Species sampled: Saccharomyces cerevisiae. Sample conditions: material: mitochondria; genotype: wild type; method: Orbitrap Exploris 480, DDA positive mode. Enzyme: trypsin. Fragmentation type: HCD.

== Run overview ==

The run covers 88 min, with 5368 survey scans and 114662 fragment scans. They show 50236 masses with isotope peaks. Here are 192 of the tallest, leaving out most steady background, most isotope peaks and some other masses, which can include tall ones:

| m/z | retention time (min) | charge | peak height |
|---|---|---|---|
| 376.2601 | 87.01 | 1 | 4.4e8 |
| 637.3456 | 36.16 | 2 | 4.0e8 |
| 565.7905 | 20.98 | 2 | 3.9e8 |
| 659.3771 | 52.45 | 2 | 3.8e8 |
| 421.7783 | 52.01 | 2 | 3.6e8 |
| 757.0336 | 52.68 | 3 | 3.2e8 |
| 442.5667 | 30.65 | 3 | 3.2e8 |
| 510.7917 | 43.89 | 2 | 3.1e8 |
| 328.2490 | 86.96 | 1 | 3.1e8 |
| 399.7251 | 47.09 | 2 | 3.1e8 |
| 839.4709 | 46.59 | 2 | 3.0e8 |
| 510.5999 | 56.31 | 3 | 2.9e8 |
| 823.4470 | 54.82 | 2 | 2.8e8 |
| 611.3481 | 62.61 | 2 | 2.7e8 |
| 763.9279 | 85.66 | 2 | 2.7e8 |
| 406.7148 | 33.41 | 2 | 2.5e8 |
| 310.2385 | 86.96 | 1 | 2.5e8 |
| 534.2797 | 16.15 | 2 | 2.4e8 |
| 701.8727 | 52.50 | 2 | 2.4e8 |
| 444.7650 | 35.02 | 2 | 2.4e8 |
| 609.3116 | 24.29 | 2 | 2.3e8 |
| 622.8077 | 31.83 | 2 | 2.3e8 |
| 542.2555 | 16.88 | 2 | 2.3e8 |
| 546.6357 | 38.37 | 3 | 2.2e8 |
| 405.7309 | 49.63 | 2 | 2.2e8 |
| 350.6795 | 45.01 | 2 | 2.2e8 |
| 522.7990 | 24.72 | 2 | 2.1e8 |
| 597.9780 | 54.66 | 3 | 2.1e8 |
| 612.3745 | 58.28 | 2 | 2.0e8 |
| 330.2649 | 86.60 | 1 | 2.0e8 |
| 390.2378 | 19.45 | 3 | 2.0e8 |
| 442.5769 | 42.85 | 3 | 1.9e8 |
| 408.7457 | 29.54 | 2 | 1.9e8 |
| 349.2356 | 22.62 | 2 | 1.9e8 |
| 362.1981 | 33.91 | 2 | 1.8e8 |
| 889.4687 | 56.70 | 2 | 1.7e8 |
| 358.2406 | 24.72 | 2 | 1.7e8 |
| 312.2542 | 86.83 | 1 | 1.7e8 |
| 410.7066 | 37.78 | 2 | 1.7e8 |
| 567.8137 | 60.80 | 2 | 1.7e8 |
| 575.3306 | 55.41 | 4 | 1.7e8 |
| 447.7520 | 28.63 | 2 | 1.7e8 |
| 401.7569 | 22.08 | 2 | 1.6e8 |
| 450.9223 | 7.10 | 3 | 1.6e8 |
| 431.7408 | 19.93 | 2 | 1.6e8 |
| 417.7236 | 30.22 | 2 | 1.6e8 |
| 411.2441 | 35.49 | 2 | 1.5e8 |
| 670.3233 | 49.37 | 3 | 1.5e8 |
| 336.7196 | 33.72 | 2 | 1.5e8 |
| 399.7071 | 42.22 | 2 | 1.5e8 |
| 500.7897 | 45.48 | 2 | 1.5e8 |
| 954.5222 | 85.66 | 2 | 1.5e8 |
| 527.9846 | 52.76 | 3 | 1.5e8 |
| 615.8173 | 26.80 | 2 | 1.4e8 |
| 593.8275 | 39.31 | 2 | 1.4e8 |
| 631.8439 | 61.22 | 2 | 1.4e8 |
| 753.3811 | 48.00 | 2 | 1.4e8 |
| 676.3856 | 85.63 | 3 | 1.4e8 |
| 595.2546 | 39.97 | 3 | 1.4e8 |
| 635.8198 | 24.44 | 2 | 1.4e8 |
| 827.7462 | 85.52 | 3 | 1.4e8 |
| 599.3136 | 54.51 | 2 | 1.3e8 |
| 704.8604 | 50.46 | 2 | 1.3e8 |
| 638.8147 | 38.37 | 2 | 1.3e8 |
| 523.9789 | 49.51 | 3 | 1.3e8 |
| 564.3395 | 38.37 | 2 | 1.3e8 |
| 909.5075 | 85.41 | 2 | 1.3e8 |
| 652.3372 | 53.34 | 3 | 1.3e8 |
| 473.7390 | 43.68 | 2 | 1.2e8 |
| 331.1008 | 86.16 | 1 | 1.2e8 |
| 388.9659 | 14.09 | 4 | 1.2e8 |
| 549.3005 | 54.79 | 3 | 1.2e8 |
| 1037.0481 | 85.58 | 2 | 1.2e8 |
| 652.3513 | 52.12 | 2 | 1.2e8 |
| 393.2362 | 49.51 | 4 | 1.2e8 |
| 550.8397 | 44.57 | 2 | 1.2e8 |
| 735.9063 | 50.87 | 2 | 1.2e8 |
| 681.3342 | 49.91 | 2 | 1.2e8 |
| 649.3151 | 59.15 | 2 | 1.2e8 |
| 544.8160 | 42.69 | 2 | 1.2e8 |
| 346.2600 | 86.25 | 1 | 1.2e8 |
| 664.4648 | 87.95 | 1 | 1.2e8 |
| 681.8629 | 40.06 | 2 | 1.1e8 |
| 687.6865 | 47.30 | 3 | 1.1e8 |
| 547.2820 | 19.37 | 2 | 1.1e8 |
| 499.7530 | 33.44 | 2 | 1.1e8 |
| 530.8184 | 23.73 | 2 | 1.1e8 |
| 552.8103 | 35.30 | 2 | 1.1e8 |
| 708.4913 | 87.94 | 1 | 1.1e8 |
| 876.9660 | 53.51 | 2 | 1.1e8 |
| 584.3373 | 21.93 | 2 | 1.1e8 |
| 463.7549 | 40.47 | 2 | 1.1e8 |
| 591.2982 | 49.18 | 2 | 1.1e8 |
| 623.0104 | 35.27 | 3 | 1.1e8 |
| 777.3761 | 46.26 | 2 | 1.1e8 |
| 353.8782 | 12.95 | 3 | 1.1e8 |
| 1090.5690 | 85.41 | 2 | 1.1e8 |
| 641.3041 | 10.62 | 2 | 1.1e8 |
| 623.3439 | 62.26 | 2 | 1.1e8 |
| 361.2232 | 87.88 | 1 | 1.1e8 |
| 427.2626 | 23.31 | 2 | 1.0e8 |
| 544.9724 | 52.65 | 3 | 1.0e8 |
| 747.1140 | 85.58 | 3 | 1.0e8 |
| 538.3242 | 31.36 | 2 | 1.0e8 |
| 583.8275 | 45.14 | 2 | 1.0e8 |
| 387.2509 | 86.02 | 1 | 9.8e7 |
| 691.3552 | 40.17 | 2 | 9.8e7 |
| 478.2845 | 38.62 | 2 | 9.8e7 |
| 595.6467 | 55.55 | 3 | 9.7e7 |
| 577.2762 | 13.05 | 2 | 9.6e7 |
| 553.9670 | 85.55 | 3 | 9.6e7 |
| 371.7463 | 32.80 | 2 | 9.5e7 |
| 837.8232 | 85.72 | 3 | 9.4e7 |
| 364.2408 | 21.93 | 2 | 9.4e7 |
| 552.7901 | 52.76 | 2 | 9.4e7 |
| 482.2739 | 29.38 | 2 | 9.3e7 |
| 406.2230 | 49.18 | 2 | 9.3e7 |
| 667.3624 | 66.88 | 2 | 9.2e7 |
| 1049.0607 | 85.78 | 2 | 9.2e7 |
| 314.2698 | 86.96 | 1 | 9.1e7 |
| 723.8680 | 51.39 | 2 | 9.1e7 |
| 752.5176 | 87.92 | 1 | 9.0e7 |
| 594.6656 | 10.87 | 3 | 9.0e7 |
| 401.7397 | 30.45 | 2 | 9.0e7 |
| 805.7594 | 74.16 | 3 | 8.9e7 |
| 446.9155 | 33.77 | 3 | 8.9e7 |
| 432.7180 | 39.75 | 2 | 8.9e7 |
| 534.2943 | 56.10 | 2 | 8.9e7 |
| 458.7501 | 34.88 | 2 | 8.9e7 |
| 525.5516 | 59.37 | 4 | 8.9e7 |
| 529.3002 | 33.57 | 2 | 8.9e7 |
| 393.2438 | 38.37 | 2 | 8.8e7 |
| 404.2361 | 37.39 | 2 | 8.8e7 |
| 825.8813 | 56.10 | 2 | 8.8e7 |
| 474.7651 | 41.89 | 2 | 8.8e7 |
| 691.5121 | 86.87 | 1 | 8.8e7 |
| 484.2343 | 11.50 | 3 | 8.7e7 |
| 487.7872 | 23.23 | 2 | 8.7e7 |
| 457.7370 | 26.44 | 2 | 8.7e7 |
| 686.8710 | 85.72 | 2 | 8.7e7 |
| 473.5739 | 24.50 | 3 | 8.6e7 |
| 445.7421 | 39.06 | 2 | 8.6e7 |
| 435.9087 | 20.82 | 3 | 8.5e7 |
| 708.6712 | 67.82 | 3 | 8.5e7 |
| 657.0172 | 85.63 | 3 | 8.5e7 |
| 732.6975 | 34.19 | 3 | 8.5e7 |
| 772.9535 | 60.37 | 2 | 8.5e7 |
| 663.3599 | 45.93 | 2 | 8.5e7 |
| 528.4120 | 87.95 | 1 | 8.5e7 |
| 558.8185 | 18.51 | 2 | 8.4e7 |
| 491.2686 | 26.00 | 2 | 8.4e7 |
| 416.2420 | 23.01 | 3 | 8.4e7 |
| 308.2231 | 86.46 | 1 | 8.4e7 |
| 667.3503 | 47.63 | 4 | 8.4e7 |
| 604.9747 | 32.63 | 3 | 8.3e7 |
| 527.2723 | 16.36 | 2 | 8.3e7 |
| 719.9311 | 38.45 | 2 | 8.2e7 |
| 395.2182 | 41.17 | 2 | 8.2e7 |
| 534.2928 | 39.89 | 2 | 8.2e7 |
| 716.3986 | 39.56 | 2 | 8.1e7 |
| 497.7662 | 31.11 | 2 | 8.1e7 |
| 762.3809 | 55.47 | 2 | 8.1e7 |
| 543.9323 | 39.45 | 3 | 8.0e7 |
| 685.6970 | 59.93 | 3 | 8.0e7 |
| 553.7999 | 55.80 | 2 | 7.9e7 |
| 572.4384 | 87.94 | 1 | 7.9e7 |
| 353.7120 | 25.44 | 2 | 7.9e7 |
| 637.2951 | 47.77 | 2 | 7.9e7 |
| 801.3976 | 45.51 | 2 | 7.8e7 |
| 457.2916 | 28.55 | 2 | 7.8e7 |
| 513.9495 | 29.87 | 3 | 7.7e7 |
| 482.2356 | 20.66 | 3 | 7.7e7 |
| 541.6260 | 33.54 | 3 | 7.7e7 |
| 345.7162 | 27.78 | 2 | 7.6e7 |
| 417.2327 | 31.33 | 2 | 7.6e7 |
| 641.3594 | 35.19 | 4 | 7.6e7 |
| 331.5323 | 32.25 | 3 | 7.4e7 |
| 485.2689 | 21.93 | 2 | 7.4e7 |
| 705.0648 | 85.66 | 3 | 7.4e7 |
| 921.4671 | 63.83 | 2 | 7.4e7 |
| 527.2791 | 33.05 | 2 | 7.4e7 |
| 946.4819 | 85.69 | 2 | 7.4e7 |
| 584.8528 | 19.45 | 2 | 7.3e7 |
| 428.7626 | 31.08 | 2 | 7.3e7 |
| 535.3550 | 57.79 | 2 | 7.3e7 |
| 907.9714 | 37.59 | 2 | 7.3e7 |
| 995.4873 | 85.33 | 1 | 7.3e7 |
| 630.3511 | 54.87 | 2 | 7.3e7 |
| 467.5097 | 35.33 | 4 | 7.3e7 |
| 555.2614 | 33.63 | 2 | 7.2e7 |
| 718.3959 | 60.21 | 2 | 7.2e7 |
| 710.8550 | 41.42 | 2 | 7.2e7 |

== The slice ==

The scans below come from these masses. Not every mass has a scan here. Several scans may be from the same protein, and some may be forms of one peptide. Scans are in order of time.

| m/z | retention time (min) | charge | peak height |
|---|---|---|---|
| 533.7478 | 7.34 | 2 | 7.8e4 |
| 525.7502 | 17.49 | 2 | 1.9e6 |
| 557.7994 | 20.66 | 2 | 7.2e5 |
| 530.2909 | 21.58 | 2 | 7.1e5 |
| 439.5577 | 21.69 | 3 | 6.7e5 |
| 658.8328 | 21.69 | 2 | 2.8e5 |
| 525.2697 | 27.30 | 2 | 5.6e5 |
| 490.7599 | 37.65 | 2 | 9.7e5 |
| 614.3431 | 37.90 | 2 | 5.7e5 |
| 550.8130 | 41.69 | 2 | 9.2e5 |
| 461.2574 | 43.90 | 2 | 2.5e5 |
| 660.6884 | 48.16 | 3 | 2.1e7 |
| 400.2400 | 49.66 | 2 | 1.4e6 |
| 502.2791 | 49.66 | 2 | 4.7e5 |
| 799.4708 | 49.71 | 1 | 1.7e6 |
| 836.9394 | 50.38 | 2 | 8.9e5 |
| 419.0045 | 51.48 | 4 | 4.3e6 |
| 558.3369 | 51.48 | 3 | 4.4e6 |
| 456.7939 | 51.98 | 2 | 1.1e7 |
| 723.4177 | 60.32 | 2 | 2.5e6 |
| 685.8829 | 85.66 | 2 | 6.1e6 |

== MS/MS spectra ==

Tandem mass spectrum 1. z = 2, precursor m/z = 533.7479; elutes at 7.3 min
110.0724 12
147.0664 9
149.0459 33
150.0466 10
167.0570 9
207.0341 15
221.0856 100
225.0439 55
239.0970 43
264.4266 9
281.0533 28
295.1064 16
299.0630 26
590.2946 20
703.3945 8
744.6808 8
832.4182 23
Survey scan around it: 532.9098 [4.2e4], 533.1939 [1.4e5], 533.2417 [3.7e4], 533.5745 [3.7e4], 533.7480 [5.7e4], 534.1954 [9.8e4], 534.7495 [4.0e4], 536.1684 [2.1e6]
Candidates:
  SM(ox)ELTANER | very likely
Protein: Sphingolipid long chain base-responsive protein PIL1 (PIL1, P53252)
Assigned peaks: 832.4182 [y7], 590.2946 [y5]

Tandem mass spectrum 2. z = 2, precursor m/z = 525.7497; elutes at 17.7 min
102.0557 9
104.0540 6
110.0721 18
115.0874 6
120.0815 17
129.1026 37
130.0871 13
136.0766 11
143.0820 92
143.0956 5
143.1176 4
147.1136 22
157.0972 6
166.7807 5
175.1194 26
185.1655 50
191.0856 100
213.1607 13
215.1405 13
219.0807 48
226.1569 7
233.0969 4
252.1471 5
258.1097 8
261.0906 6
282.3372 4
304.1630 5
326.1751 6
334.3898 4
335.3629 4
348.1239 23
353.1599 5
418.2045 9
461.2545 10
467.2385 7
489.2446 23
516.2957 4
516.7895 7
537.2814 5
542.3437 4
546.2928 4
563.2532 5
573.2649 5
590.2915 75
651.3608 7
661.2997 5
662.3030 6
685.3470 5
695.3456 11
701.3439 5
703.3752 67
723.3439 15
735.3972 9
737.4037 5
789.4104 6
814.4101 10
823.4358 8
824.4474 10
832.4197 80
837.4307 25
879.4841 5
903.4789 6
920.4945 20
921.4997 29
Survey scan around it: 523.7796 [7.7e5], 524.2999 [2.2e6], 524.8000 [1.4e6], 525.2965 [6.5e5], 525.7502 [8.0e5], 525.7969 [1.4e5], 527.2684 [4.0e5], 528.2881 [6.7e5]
Candidates:
  SMELTANER | near certain
Protein: Sphingolipid long chain base-responsive protein PIL1 (PIL1, P53252)
Assigned peaks: 191.0856 [a2], 832.4197 [y7], 590.2915 [y5], 703.3752 [y6], 219.0807 [b2], 175.1194 [y1], 348.1239 [b3], 489.2446 [y4], 215.1405 [LT internal], 814.4101 [y7-H2O], 418.2045 [y3], 102.0557 [immonium E], 104.0540 [immonium M], 261.0906 [ME internal], 573.2649 [y5-NH3], 304.1630 [y2], 233.0969 [ME-CO internal]

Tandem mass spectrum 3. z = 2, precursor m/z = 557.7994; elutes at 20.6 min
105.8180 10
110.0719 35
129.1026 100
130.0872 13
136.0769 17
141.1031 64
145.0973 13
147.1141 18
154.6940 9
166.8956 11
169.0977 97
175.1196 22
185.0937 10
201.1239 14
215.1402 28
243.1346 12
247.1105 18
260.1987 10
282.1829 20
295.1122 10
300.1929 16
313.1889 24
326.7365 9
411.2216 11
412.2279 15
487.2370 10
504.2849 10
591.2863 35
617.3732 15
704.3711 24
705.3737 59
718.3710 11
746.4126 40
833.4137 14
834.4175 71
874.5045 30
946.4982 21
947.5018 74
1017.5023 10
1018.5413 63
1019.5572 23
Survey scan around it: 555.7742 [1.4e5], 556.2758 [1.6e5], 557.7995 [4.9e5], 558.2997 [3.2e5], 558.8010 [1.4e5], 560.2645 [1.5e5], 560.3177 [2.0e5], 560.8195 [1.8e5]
Candidates:
  PALEISNQSR | near certain
Protein: Heat shock protein 60, mitochondrial (HSP60, P19882)
Assigned peaks: 169.0977 [b2], 141.1031 [a2], 591.2863 [y5], 704.3711 [y6], 175.1196 [y1], 946.4982 [y8], 282.1829 [b3], 833.4137 [y7], 411.2216 [b4]

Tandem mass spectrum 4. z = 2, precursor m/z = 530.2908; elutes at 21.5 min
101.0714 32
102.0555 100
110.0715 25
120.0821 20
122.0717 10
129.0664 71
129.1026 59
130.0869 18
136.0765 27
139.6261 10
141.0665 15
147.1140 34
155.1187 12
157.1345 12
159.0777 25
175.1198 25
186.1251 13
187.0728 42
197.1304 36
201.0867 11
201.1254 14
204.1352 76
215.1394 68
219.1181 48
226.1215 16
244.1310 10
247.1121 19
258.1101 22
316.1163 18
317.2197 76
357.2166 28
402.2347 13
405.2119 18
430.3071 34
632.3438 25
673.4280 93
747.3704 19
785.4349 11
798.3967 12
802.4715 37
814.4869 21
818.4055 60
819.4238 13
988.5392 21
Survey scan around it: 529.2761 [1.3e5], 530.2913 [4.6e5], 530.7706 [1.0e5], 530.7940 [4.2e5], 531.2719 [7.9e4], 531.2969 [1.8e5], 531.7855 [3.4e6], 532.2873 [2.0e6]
Candidates:
  AGEEGSVIIGK | near certain
Protein: Heat shock protein 60, mitochondrial (HSP60, P19882)
Assigned peaks: 102.0555 [immonium E], 673.4280 [y7], 317.2197 [y3], 204.1352 [y2], 129.0664 [b2], 129.1026 [y1-H2O], 802.4715 [y8], 147.1140 [y1], 430.3071 [y4], 101.0714 [a2], 357.2166 [GSVI internal], 258.1101 [b3], 988.5392 [y10], 316.1163 [GEE internal], 130.0869 [y1-NH3], 226.1215 [GSV-H2O internal], 186.1251 [y2-H2O], 244.1310 [GSV internal]

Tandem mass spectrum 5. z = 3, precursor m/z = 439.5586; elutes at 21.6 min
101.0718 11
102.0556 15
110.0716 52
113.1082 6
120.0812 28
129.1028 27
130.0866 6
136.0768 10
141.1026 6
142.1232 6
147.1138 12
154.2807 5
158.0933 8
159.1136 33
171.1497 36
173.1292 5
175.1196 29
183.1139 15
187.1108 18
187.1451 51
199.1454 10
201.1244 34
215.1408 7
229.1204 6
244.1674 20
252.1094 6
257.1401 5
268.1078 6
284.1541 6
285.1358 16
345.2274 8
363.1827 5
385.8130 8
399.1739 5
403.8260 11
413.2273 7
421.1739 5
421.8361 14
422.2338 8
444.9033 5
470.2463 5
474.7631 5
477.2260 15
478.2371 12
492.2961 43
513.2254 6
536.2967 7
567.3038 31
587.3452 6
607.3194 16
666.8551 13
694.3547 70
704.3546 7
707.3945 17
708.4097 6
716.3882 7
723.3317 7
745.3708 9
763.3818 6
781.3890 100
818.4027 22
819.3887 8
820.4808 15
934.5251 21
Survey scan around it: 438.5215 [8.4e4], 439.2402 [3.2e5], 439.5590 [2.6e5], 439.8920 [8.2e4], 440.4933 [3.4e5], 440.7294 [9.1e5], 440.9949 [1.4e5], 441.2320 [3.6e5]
Candidates:
  TIFHNQVNMGR | near certain
Protein: Mitochondrial GTPase 1 (MTG1, Q03151)
Assigned peaks: 110.0716 [immonium H], 187.1451 [a2], 175.1196 [y1], 120.0812 [immonium F], 818.4027 [y7], 477.2260 [y4], 478.2371 [y8²⁺], 101.0718 [immonium Q], 158.0933 [y1-NH3], 215.1408 [b2], 704.3546 [y6], 363.1827 [y3]

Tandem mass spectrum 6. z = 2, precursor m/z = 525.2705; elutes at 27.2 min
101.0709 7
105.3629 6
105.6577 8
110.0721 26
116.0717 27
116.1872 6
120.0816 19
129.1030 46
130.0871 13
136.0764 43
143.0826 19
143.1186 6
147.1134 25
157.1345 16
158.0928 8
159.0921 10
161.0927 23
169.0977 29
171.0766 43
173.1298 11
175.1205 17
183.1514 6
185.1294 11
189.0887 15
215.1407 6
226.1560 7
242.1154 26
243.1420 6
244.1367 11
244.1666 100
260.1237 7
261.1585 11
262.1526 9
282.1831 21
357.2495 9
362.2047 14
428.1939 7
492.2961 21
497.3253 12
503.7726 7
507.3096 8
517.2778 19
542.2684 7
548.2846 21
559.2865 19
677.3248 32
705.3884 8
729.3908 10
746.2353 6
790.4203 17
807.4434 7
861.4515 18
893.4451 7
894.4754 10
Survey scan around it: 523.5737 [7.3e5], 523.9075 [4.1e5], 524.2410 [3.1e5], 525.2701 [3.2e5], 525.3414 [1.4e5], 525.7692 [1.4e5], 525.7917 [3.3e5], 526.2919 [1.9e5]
Candidates:
  STAIEWTNK | near certain
Protein: Mitochondrial GTPase 1 (MTG1, Q03151)
Assigned peaks: 129.1030 [y1-H2O], 171.0766 [b2-H2O], 677.3248 [y5], 242.1154 [b3-H2O], 147.1134 [y1], 161.0927 [a2], 548.2846 [y4], 861.4515 [y7], 790.4203 [y6], 189.0887 [b2], 362.2047 [y3], 130.0871 [y1-NH3], 261.1585 [y2], 159.0921 [immonium W], 260.1237 [b3]

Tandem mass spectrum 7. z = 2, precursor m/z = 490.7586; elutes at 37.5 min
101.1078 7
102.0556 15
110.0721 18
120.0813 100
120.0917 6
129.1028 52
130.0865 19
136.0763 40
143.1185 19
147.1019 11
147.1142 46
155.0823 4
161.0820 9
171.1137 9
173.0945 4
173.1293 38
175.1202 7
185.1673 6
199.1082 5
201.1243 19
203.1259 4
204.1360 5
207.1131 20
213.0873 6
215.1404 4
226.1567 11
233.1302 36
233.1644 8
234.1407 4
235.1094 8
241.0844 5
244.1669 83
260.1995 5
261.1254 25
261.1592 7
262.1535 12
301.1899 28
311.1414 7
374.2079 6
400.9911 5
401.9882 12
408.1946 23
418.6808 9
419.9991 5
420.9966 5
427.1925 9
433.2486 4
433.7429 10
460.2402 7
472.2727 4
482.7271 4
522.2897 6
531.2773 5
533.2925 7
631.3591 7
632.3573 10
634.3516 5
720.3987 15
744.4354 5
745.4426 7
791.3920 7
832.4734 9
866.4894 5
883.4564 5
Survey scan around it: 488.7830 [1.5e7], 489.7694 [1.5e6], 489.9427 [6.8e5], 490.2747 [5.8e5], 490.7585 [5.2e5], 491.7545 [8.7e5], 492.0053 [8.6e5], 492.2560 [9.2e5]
Candidates:
  PYFITDPK | near certain
Protein: Heat shock protein 60, mitochondrial (HSP60, P19882)
Assigned peaks: 120.0813 [immonium F], 244.1669 [y2], 129.1028 [y1-H2O], 147.1142 [y1], 136.0763 [immonium Y], 233.1302 [a2], 261.1254 [b2], 408.1946 [b3], 130.0865 [y1-NH3], 720.3987 [y6], 226.1567 [y2-H2O], 233.1644 [FI-CO internal], 101.1078 [immonium K], 261.1592 [FI internal], 460.2402 [y4], 311.1414 [YF internal], 213.0873 [DP internal], 883.4564 [y7], 215.1404 [IT internal]

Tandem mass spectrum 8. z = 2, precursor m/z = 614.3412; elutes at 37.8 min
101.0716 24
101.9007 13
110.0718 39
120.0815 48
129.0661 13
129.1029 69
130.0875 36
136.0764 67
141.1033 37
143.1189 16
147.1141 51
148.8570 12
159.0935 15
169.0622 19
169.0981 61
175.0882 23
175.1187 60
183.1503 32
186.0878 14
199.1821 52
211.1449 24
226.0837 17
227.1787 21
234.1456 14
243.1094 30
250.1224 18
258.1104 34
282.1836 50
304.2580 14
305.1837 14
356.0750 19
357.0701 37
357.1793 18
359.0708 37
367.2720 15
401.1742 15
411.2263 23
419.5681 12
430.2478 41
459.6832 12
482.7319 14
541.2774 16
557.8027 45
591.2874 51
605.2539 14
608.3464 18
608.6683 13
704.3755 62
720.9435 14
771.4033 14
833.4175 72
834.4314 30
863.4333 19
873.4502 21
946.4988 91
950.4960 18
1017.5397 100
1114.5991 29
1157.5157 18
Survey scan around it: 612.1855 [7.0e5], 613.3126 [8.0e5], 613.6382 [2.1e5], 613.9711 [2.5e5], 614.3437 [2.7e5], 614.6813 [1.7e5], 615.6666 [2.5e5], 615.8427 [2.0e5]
Relative to scan 3, this peptide measures about 113.08 Da heavier. Recurring here: that scan's y1, y5, y6, y7 and y8. Shifted by that mass: scan 3's b2 to 282.1836 (b3 here).
Candidates:
  LPALEISNQSR | near certain
Protein: Heat shock protein 60, mitochondrial (HSP60, P19882)
Assigned peaks: 1017.5397 [y9], 946.4988 [y8], 833.4175 [y7], 704.3755 [y6], 175.1187 [y1], 591.2874 [y5], 282.1836 [b3], 557.8027 [y10²⁺], 183.1503 [a2], 1114.5991 [y10], 101.0716 [immonium Q], 211.1449 [b2], 411.2263 [PALE internal]

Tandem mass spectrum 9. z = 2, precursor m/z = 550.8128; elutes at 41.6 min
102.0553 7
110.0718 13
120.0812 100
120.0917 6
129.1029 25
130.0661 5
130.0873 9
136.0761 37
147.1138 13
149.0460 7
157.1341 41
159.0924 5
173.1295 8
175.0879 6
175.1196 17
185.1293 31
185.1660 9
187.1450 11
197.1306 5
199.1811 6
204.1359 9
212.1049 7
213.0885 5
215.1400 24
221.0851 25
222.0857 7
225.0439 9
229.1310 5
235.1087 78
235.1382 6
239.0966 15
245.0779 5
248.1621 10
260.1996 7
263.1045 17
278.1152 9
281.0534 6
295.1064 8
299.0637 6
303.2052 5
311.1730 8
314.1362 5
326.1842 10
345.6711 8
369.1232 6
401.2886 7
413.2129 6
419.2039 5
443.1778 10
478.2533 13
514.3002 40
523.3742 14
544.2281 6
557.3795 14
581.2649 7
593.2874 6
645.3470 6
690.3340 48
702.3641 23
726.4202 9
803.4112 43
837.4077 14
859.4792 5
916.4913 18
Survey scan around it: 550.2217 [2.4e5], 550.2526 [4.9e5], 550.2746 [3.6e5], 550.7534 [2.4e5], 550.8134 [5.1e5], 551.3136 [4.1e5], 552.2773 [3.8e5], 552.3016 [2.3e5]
Candidates:
  ALITGMPNVGK | near certain
Protein: Mitochondrial GTPase 1 (MTG1, Q03151)
Assigned peaks: 803.4112 [y8], 157.1341 [a2], 514.3002 [y5], 185.1293 [b2], 129.1029 [y1-H2O], 702.3641 [y7], 916.4913 [y9], 147.1138 [y1], 130.0873 [y1-NH3], 204.1359 [y2], 311.1730 [PNV internal], 645.3470 [y6], 303.2052 [y3]

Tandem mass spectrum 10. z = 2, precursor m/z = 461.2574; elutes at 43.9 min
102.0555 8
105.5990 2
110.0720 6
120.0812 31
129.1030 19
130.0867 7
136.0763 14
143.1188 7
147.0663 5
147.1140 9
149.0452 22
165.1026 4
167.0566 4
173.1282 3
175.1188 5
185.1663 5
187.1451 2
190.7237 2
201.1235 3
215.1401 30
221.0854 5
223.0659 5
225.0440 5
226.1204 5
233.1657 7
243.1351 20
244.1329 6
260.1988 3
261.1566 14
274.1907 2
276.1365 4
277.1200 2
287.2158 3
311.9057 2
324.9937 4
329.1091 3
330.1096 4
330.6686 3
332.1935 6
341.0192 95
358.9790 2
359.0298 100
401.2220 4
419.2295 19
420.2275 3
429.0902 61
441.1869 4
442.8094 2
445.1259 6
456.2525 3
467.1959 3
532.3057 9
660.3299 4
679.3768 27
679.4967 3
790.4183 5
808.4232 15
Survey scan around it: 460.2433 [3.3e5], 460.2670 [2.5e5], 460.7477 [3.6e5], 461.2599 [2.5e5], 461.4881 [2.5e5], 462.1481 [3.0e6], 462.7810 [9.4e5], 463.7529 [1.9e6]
Candidates:
  IEFLSANK | near certain
Protein: Heat shock protein 60, mitochondrial (HSP60, P19882)
Assigned peaks: 120.0812 [immonium F], 215.1401 [a2], 679.3768 [y6], 243.1351 [b2], 419.2295 [y4], 129.1030 [y1-H2O], 808.4232 [y7], 261.1566 [y2], 532.3057 [y5], 147.1140 [y1], 102.0555 [immonium E], 130.0867 [y1-NH3], 244.1329 [y2-NH3], 332.1935 [y3], 790.4183 [y7-H2O], 401.2220 [y4-H2O]

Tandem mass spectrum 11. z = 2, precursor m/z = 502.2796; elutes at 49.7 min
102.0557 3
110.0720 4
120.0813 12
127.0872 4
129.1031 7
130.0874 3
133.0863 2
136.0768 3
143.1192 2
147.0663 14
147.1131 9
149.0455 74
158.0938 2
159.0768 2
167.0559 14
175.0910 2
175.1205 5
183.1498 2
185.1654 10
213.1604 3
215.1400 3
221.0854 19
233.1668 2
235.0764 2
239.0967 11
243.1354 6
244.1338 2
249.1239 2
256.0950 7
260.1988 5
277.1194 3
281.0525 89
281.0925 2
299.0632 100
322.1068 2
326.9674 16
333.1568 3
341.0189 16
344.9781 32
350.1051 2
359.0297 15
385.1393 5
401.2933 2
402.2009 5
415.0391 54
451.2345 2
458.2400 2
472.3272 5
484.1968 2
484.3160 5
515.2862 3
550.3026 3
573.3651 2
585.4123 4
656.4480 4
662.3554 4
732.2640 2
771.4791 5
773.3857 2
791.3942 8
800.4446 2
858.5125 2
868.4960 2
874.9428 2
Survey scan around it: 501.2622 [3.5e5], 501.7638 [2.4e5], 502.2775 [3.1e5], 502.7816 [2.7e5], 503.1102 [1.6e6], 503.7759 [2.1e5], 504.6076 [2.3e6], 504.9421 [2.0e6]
Candidates:
  VIEFLSAN(-nh3)K | toss-up
Protein: Heat shock protein 60, mitochondrial (HSP60, P19882), if the peptide is right
Assigned peaks: 120.0813 [immonium F], 185.1654 [a2], 147.1131 [y1], 791.3942 [y7], 129.1031 [y1-H2O], 402.2009 [y4], 662.3554 [y6], 102.0557 [immonium E], 515.2862 [y5], 213.1604 [b2], 130.0874 [y1-NH3], 244.1338 [y2], 773.3857 [y7-H2O]

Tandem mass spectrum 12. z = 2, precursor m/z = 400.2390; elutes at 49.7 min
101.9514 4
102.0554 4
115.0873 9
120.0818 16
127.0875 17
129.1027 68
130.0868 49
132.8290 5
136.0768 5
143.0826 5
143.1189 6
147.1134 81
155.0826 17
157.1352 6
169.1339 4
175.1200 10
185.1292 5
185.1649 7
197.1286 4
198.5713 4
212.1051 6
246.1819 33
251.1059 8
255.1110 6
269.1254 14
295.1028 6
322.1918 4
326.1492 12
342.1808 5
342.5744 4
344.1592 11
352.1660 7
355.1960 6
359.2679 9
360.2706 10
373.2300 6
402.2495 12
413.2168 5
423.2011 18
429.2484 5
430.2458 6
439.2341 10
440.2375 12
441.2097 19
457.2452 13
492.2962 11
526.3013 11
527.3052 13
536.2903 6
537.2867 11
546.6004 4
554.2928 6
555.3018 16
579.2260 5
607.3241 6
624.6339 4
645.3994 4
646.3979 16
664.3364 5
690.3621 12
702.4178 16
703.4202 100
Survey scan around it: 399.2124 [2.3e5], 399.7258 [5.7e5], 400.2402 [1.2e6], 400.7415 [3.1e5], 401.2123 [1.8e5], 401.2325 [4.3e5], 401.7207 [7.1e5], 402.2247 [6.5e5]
Candidates:
  PGGGTALVK | near certain
Protein: Heat shock protein 60, mitochondrial (HSP60, P19882)
Assigned peaks: 147.1134 [y1], 129.1027 [y1-H2O], 130.0868 [y1-NH3], 246.1819 [y2], 441.2097 [b6], 423.2011 [b6-H2O], 155.0826 [b2], 127.0875 [a2], 702.4178 [y8], 269.1254 [b4], 526.3013 [a7], 359.2679 [y3], 352.1660 [b5-H2O], 212.1051 [b3], 536.2903 [b7-H2O], 554.2928 [b7], 413.2168 [a6], 645.3994 [y7]

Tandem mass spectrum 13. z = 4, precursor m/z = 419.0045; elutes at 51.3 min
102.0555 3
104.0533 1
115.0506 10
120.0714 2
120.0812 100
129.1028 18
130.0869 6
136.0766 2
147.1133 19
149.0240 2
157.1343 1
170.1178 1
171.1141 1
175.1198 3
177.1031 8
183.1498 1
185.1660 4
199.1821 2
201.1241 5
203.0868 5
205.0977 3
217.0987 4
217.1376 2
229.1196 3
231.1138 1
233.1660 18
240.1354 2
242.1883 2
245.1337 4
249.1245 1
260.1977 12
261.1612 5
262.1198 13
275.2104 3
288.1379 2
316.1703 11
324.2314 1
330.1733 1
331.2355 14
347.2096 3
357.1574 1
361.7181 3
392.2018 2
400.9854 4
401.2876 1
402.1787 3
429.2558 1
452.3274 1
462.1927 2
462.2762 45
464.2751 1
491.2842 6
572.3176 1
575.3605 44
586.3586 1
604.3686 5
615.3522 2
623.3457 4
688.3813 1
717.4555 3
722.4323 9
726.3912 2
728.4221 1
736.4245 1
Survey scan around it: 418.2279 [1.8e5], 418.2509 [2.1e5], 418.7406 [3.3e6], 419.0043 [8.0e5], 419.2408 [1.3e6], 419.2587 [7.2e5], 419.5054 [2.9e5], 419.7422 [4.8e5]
Candidates:
  VEFEKPLLLLSEKK | very likely
Protein: Heat shock protein 60, mitochondrial (HSP60, P19882)
Assigned peaks: 120.0812 [immonium F], 147.1133 [y1], 129.1028 [y1-H2O], 130.0869 [y1-NH3], 491.2842 [y4], 604.3686 [y5], 201.1241 [a2], 717.4555 [y6], 102.0555 [immonium E], 275.2104 [y2], 229.1196 [b2], 324.2314 [PLL internal], 586.3586 [y5-H2O], 452.3274 [KPLL internal]

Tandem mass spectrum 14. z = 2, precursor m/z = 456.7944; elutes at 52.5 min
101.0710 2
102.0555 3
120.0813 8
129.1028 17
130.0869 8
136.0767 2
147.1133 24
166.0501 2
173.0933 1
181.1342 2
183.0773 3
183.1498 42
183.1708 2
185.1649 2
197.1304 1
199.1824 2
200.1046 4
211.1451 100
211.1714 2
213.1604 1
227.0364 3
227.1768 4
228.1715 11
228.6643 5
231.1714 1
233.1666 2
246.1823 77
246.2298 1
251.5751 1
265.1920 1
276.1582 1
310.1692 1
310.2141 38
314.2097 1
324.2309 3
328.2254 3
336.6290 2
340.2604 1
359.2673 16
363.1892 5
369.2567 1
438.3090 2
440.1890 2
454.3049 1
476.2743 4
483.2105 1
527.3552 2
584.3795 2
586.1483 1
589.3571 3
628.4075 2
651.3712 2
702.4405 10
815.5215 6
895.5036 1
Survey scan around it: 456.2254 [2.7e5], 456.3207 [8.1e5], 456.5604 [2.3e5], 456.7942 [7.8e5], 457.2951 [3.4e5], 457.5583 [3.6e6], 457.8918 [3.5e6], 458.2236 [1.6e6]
Candidates:
  PLLLLSEK | near certain
Protein: Heat shock protein 60, mitochondrial (HSP60, P19882)
Assigned peaks: 211.1451 [b2], 183.1498 [a2], 147.1133 [y1], 129.1028 [y1-H2O], 702.4405 [y6], 130.0869 [y1-NH3], 815.5215 [y7], 363.1892 [y3], 476.2743 [y4], 227.1768 [LL internal], 102.0555 [immonium E], 324.2309 [b3], 589.3571 [y5], 199.1824 [LL-CO internal], 314.2097 [LLS internal], 340.2604 [LLL internal], 276.1582 [y2]

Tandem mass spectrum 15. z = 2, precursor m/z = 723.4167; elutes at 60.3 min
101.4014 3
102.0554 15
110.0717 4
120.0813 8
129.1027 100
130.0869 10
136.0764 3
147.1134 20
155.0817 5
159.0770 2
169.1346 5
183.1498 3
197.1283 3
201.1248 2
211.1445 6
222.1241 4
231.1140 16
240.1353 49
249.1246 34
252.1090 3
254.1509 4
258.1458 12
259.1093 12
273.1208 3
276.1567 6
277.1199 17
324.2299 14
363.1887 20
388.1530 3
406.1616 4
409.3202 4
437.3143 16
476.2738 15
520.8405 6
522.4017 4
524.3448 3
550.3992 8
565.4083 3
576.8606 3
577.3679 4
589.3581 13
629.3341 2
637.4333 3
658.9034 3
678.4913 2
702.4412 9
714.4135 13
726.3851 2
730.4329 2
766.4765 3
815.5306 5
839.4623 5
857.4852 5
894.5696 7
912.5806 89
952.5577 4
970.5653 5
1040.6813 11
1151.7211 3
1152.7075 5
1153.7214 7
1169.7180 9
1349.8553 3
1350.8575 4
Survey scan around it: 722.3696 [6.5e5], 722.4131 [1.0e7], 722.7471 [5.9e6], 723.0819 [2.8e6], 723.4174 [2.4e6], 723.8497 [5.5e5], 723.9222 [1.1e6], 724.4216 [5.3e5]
Relative to scan 14, the neutral mass is about 533.24 Da heavier. Recurring here: that scan's y1, y2, y3, y4, y5, y6 and y7. Shifted by that mass: that scan's b3 to 857.4852 (b7 here).
Candidates:
  EFEKPLLLLSEK | near certain
Protein: Heat shock protein 60, mitochondrial (HSP60, P19882)
Assigned peaks: 129.1027 [y1-H2O], 912.5806 [y8], 249.1246 [a2], 147.1134 [y1], 363.1887 [y3], 277.1199 [b2], 437.3143 [PLLL internal], 102.0554 [a1], 476.2738 [y4], 324.2299 [PLL internal], 589.3581 [y5], 714.4135 [precursor-H2O²⁺], 259.1093 [b2-H2O], 258.1458 [y2-H2O], 1040.6813 [y9], 130.0869 [y1-NH3], 702.4412 [y6], 1169.7180 [y10], 550.3992 [PLLLL internal], 120.0813 [immonium F], 894.5696 [y8-H2O], 276.1567 [y2], 211.1445 [PL internal], 520.8405 [y9²⁺], 815.5306 [y7], 839.4623 [b7-H2O], 970.5653 [b8], 857.4852 [b7], 952.5577 [b8-H2O], 406.1616 [b3], 658.9034 [y11²⁺], 183.1498 [PL-CO internal], 637.4333 [PLLLLS internal], 388.1530 [b3-H2O], 726.3851 [b6-H2O], 201.1248 [LS internal]

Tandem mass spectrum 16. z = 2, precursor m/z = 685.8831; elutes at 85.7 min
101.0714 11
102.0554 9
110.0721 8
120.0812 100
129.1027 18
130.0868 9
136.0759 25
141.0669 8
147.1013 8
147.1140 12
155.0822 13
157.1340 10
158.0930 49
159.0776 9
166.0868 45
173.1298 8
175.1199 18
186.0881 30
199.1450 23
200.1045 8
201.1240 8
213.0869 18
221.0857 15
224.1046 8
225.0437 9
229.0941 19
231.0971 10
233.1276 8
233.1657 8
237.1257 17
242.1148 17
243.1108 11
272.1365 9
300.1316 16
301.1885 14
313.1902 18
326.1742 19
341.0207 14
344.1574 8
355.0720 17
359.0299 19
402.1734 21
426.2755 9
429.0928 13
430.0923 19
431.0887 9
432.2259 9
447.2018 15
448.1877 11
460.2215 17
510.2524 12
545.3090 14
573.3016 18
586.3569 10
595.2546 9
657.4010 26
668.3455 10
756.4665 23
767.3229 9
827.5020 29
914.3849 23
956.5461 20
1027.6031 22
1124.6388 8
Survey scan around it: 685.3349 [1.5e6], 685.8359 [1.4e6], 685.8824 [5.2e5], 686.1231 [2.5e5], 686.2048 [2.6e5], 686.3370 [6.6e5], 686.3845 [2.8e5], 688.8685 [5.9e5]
Candidates:
  ETLAEAVAATLGPK | near certain
Protein: Heat shock protein 60, mitochondrial (HSP60, P19882)
Assigned peaks: 827.5020 [y9], 657.4010 [y7], 756.4665 [y8], 956.5461 [y10], 326.1742 [b3-H2O], 129.1027 [y1-H2O], 213.0869 [b2-H2O], 301.1885 [y3], 147.1140 [y1], 586.3569 [y6], 231.0971 [b2], 102.0554 [a1], 130.0868 [y1-NH3]

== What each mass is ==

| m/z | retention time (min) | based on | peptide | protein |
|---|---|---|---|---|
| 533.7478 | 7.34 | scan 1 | SM(ox)ELTANER | PIL1 |
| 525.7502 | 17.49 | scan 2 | SMELTANER | PIL1 |
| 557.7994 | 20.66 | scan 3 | PALEISNQSR | HSP60 |
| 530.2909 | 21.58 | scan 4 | AGEEGSVIIGK | HSP60 |
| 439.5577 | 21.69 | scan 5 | TIFHNQVNMGR | MTG1 |
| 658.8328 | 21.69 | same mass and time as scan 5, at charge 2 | TIFHNQVNMGR | MTG1 |
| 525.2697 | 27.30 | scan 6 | STAIEWTNK | MTG1 |
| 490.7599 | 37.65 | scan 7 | PYFITDPK | HSP60 |
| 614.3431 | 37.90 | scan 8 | LPALEISNQSR | HSP60 |
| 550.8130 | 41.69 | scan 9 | ALITGMPNVGK | MTG1 |
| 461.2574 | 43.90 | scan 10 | IEFLSANK | HSP60 |
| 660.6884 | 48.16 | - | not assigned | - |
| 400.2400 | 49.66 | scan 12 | PGGGTALVK | HSP60 |
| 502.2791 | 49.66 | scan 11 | VIEFLSAN(-nh3)K (only a guess) | HSP60, if the peptide is right |
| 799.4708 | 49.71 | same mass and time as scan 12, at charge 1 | PGGGTALVK | HSP60 |
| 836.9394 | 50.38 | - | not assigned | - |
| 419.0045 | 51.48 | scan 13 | VEFEKPLLLLSEKK | HSP60 |
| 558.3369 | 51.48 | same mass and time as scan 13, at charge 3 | VEFEKPLLLLSEKK | HSP60 |
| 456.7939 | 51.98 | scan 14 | PLLLLSEK | HSP60 |
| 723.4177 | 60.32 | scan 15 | EFEKPLLLLSEK | HSP60 |
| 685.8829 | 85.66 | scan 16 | ETLAEAVAATLGPK | HSP60 |

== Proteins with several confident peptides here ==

- Scans 3, 4, 7, 8, 10, 12, 13, 14, 15 and 16: 10 peptides of Heat shock protein 60, mitochondrial (HSP60, P19882). These scans cover residues 42-55, 149-156, 223-230, 234-247, 255-265, 435-443 and 480-490 of its 572 residues. Scan 11 may belong here too.
- Scans 5, 6 and 9: 3 peptides of Mitochondrial GTPase 1 (MTG1, Q03151). These scans cover residues 153-163, 172-182 and 305-313 of its 367 residues.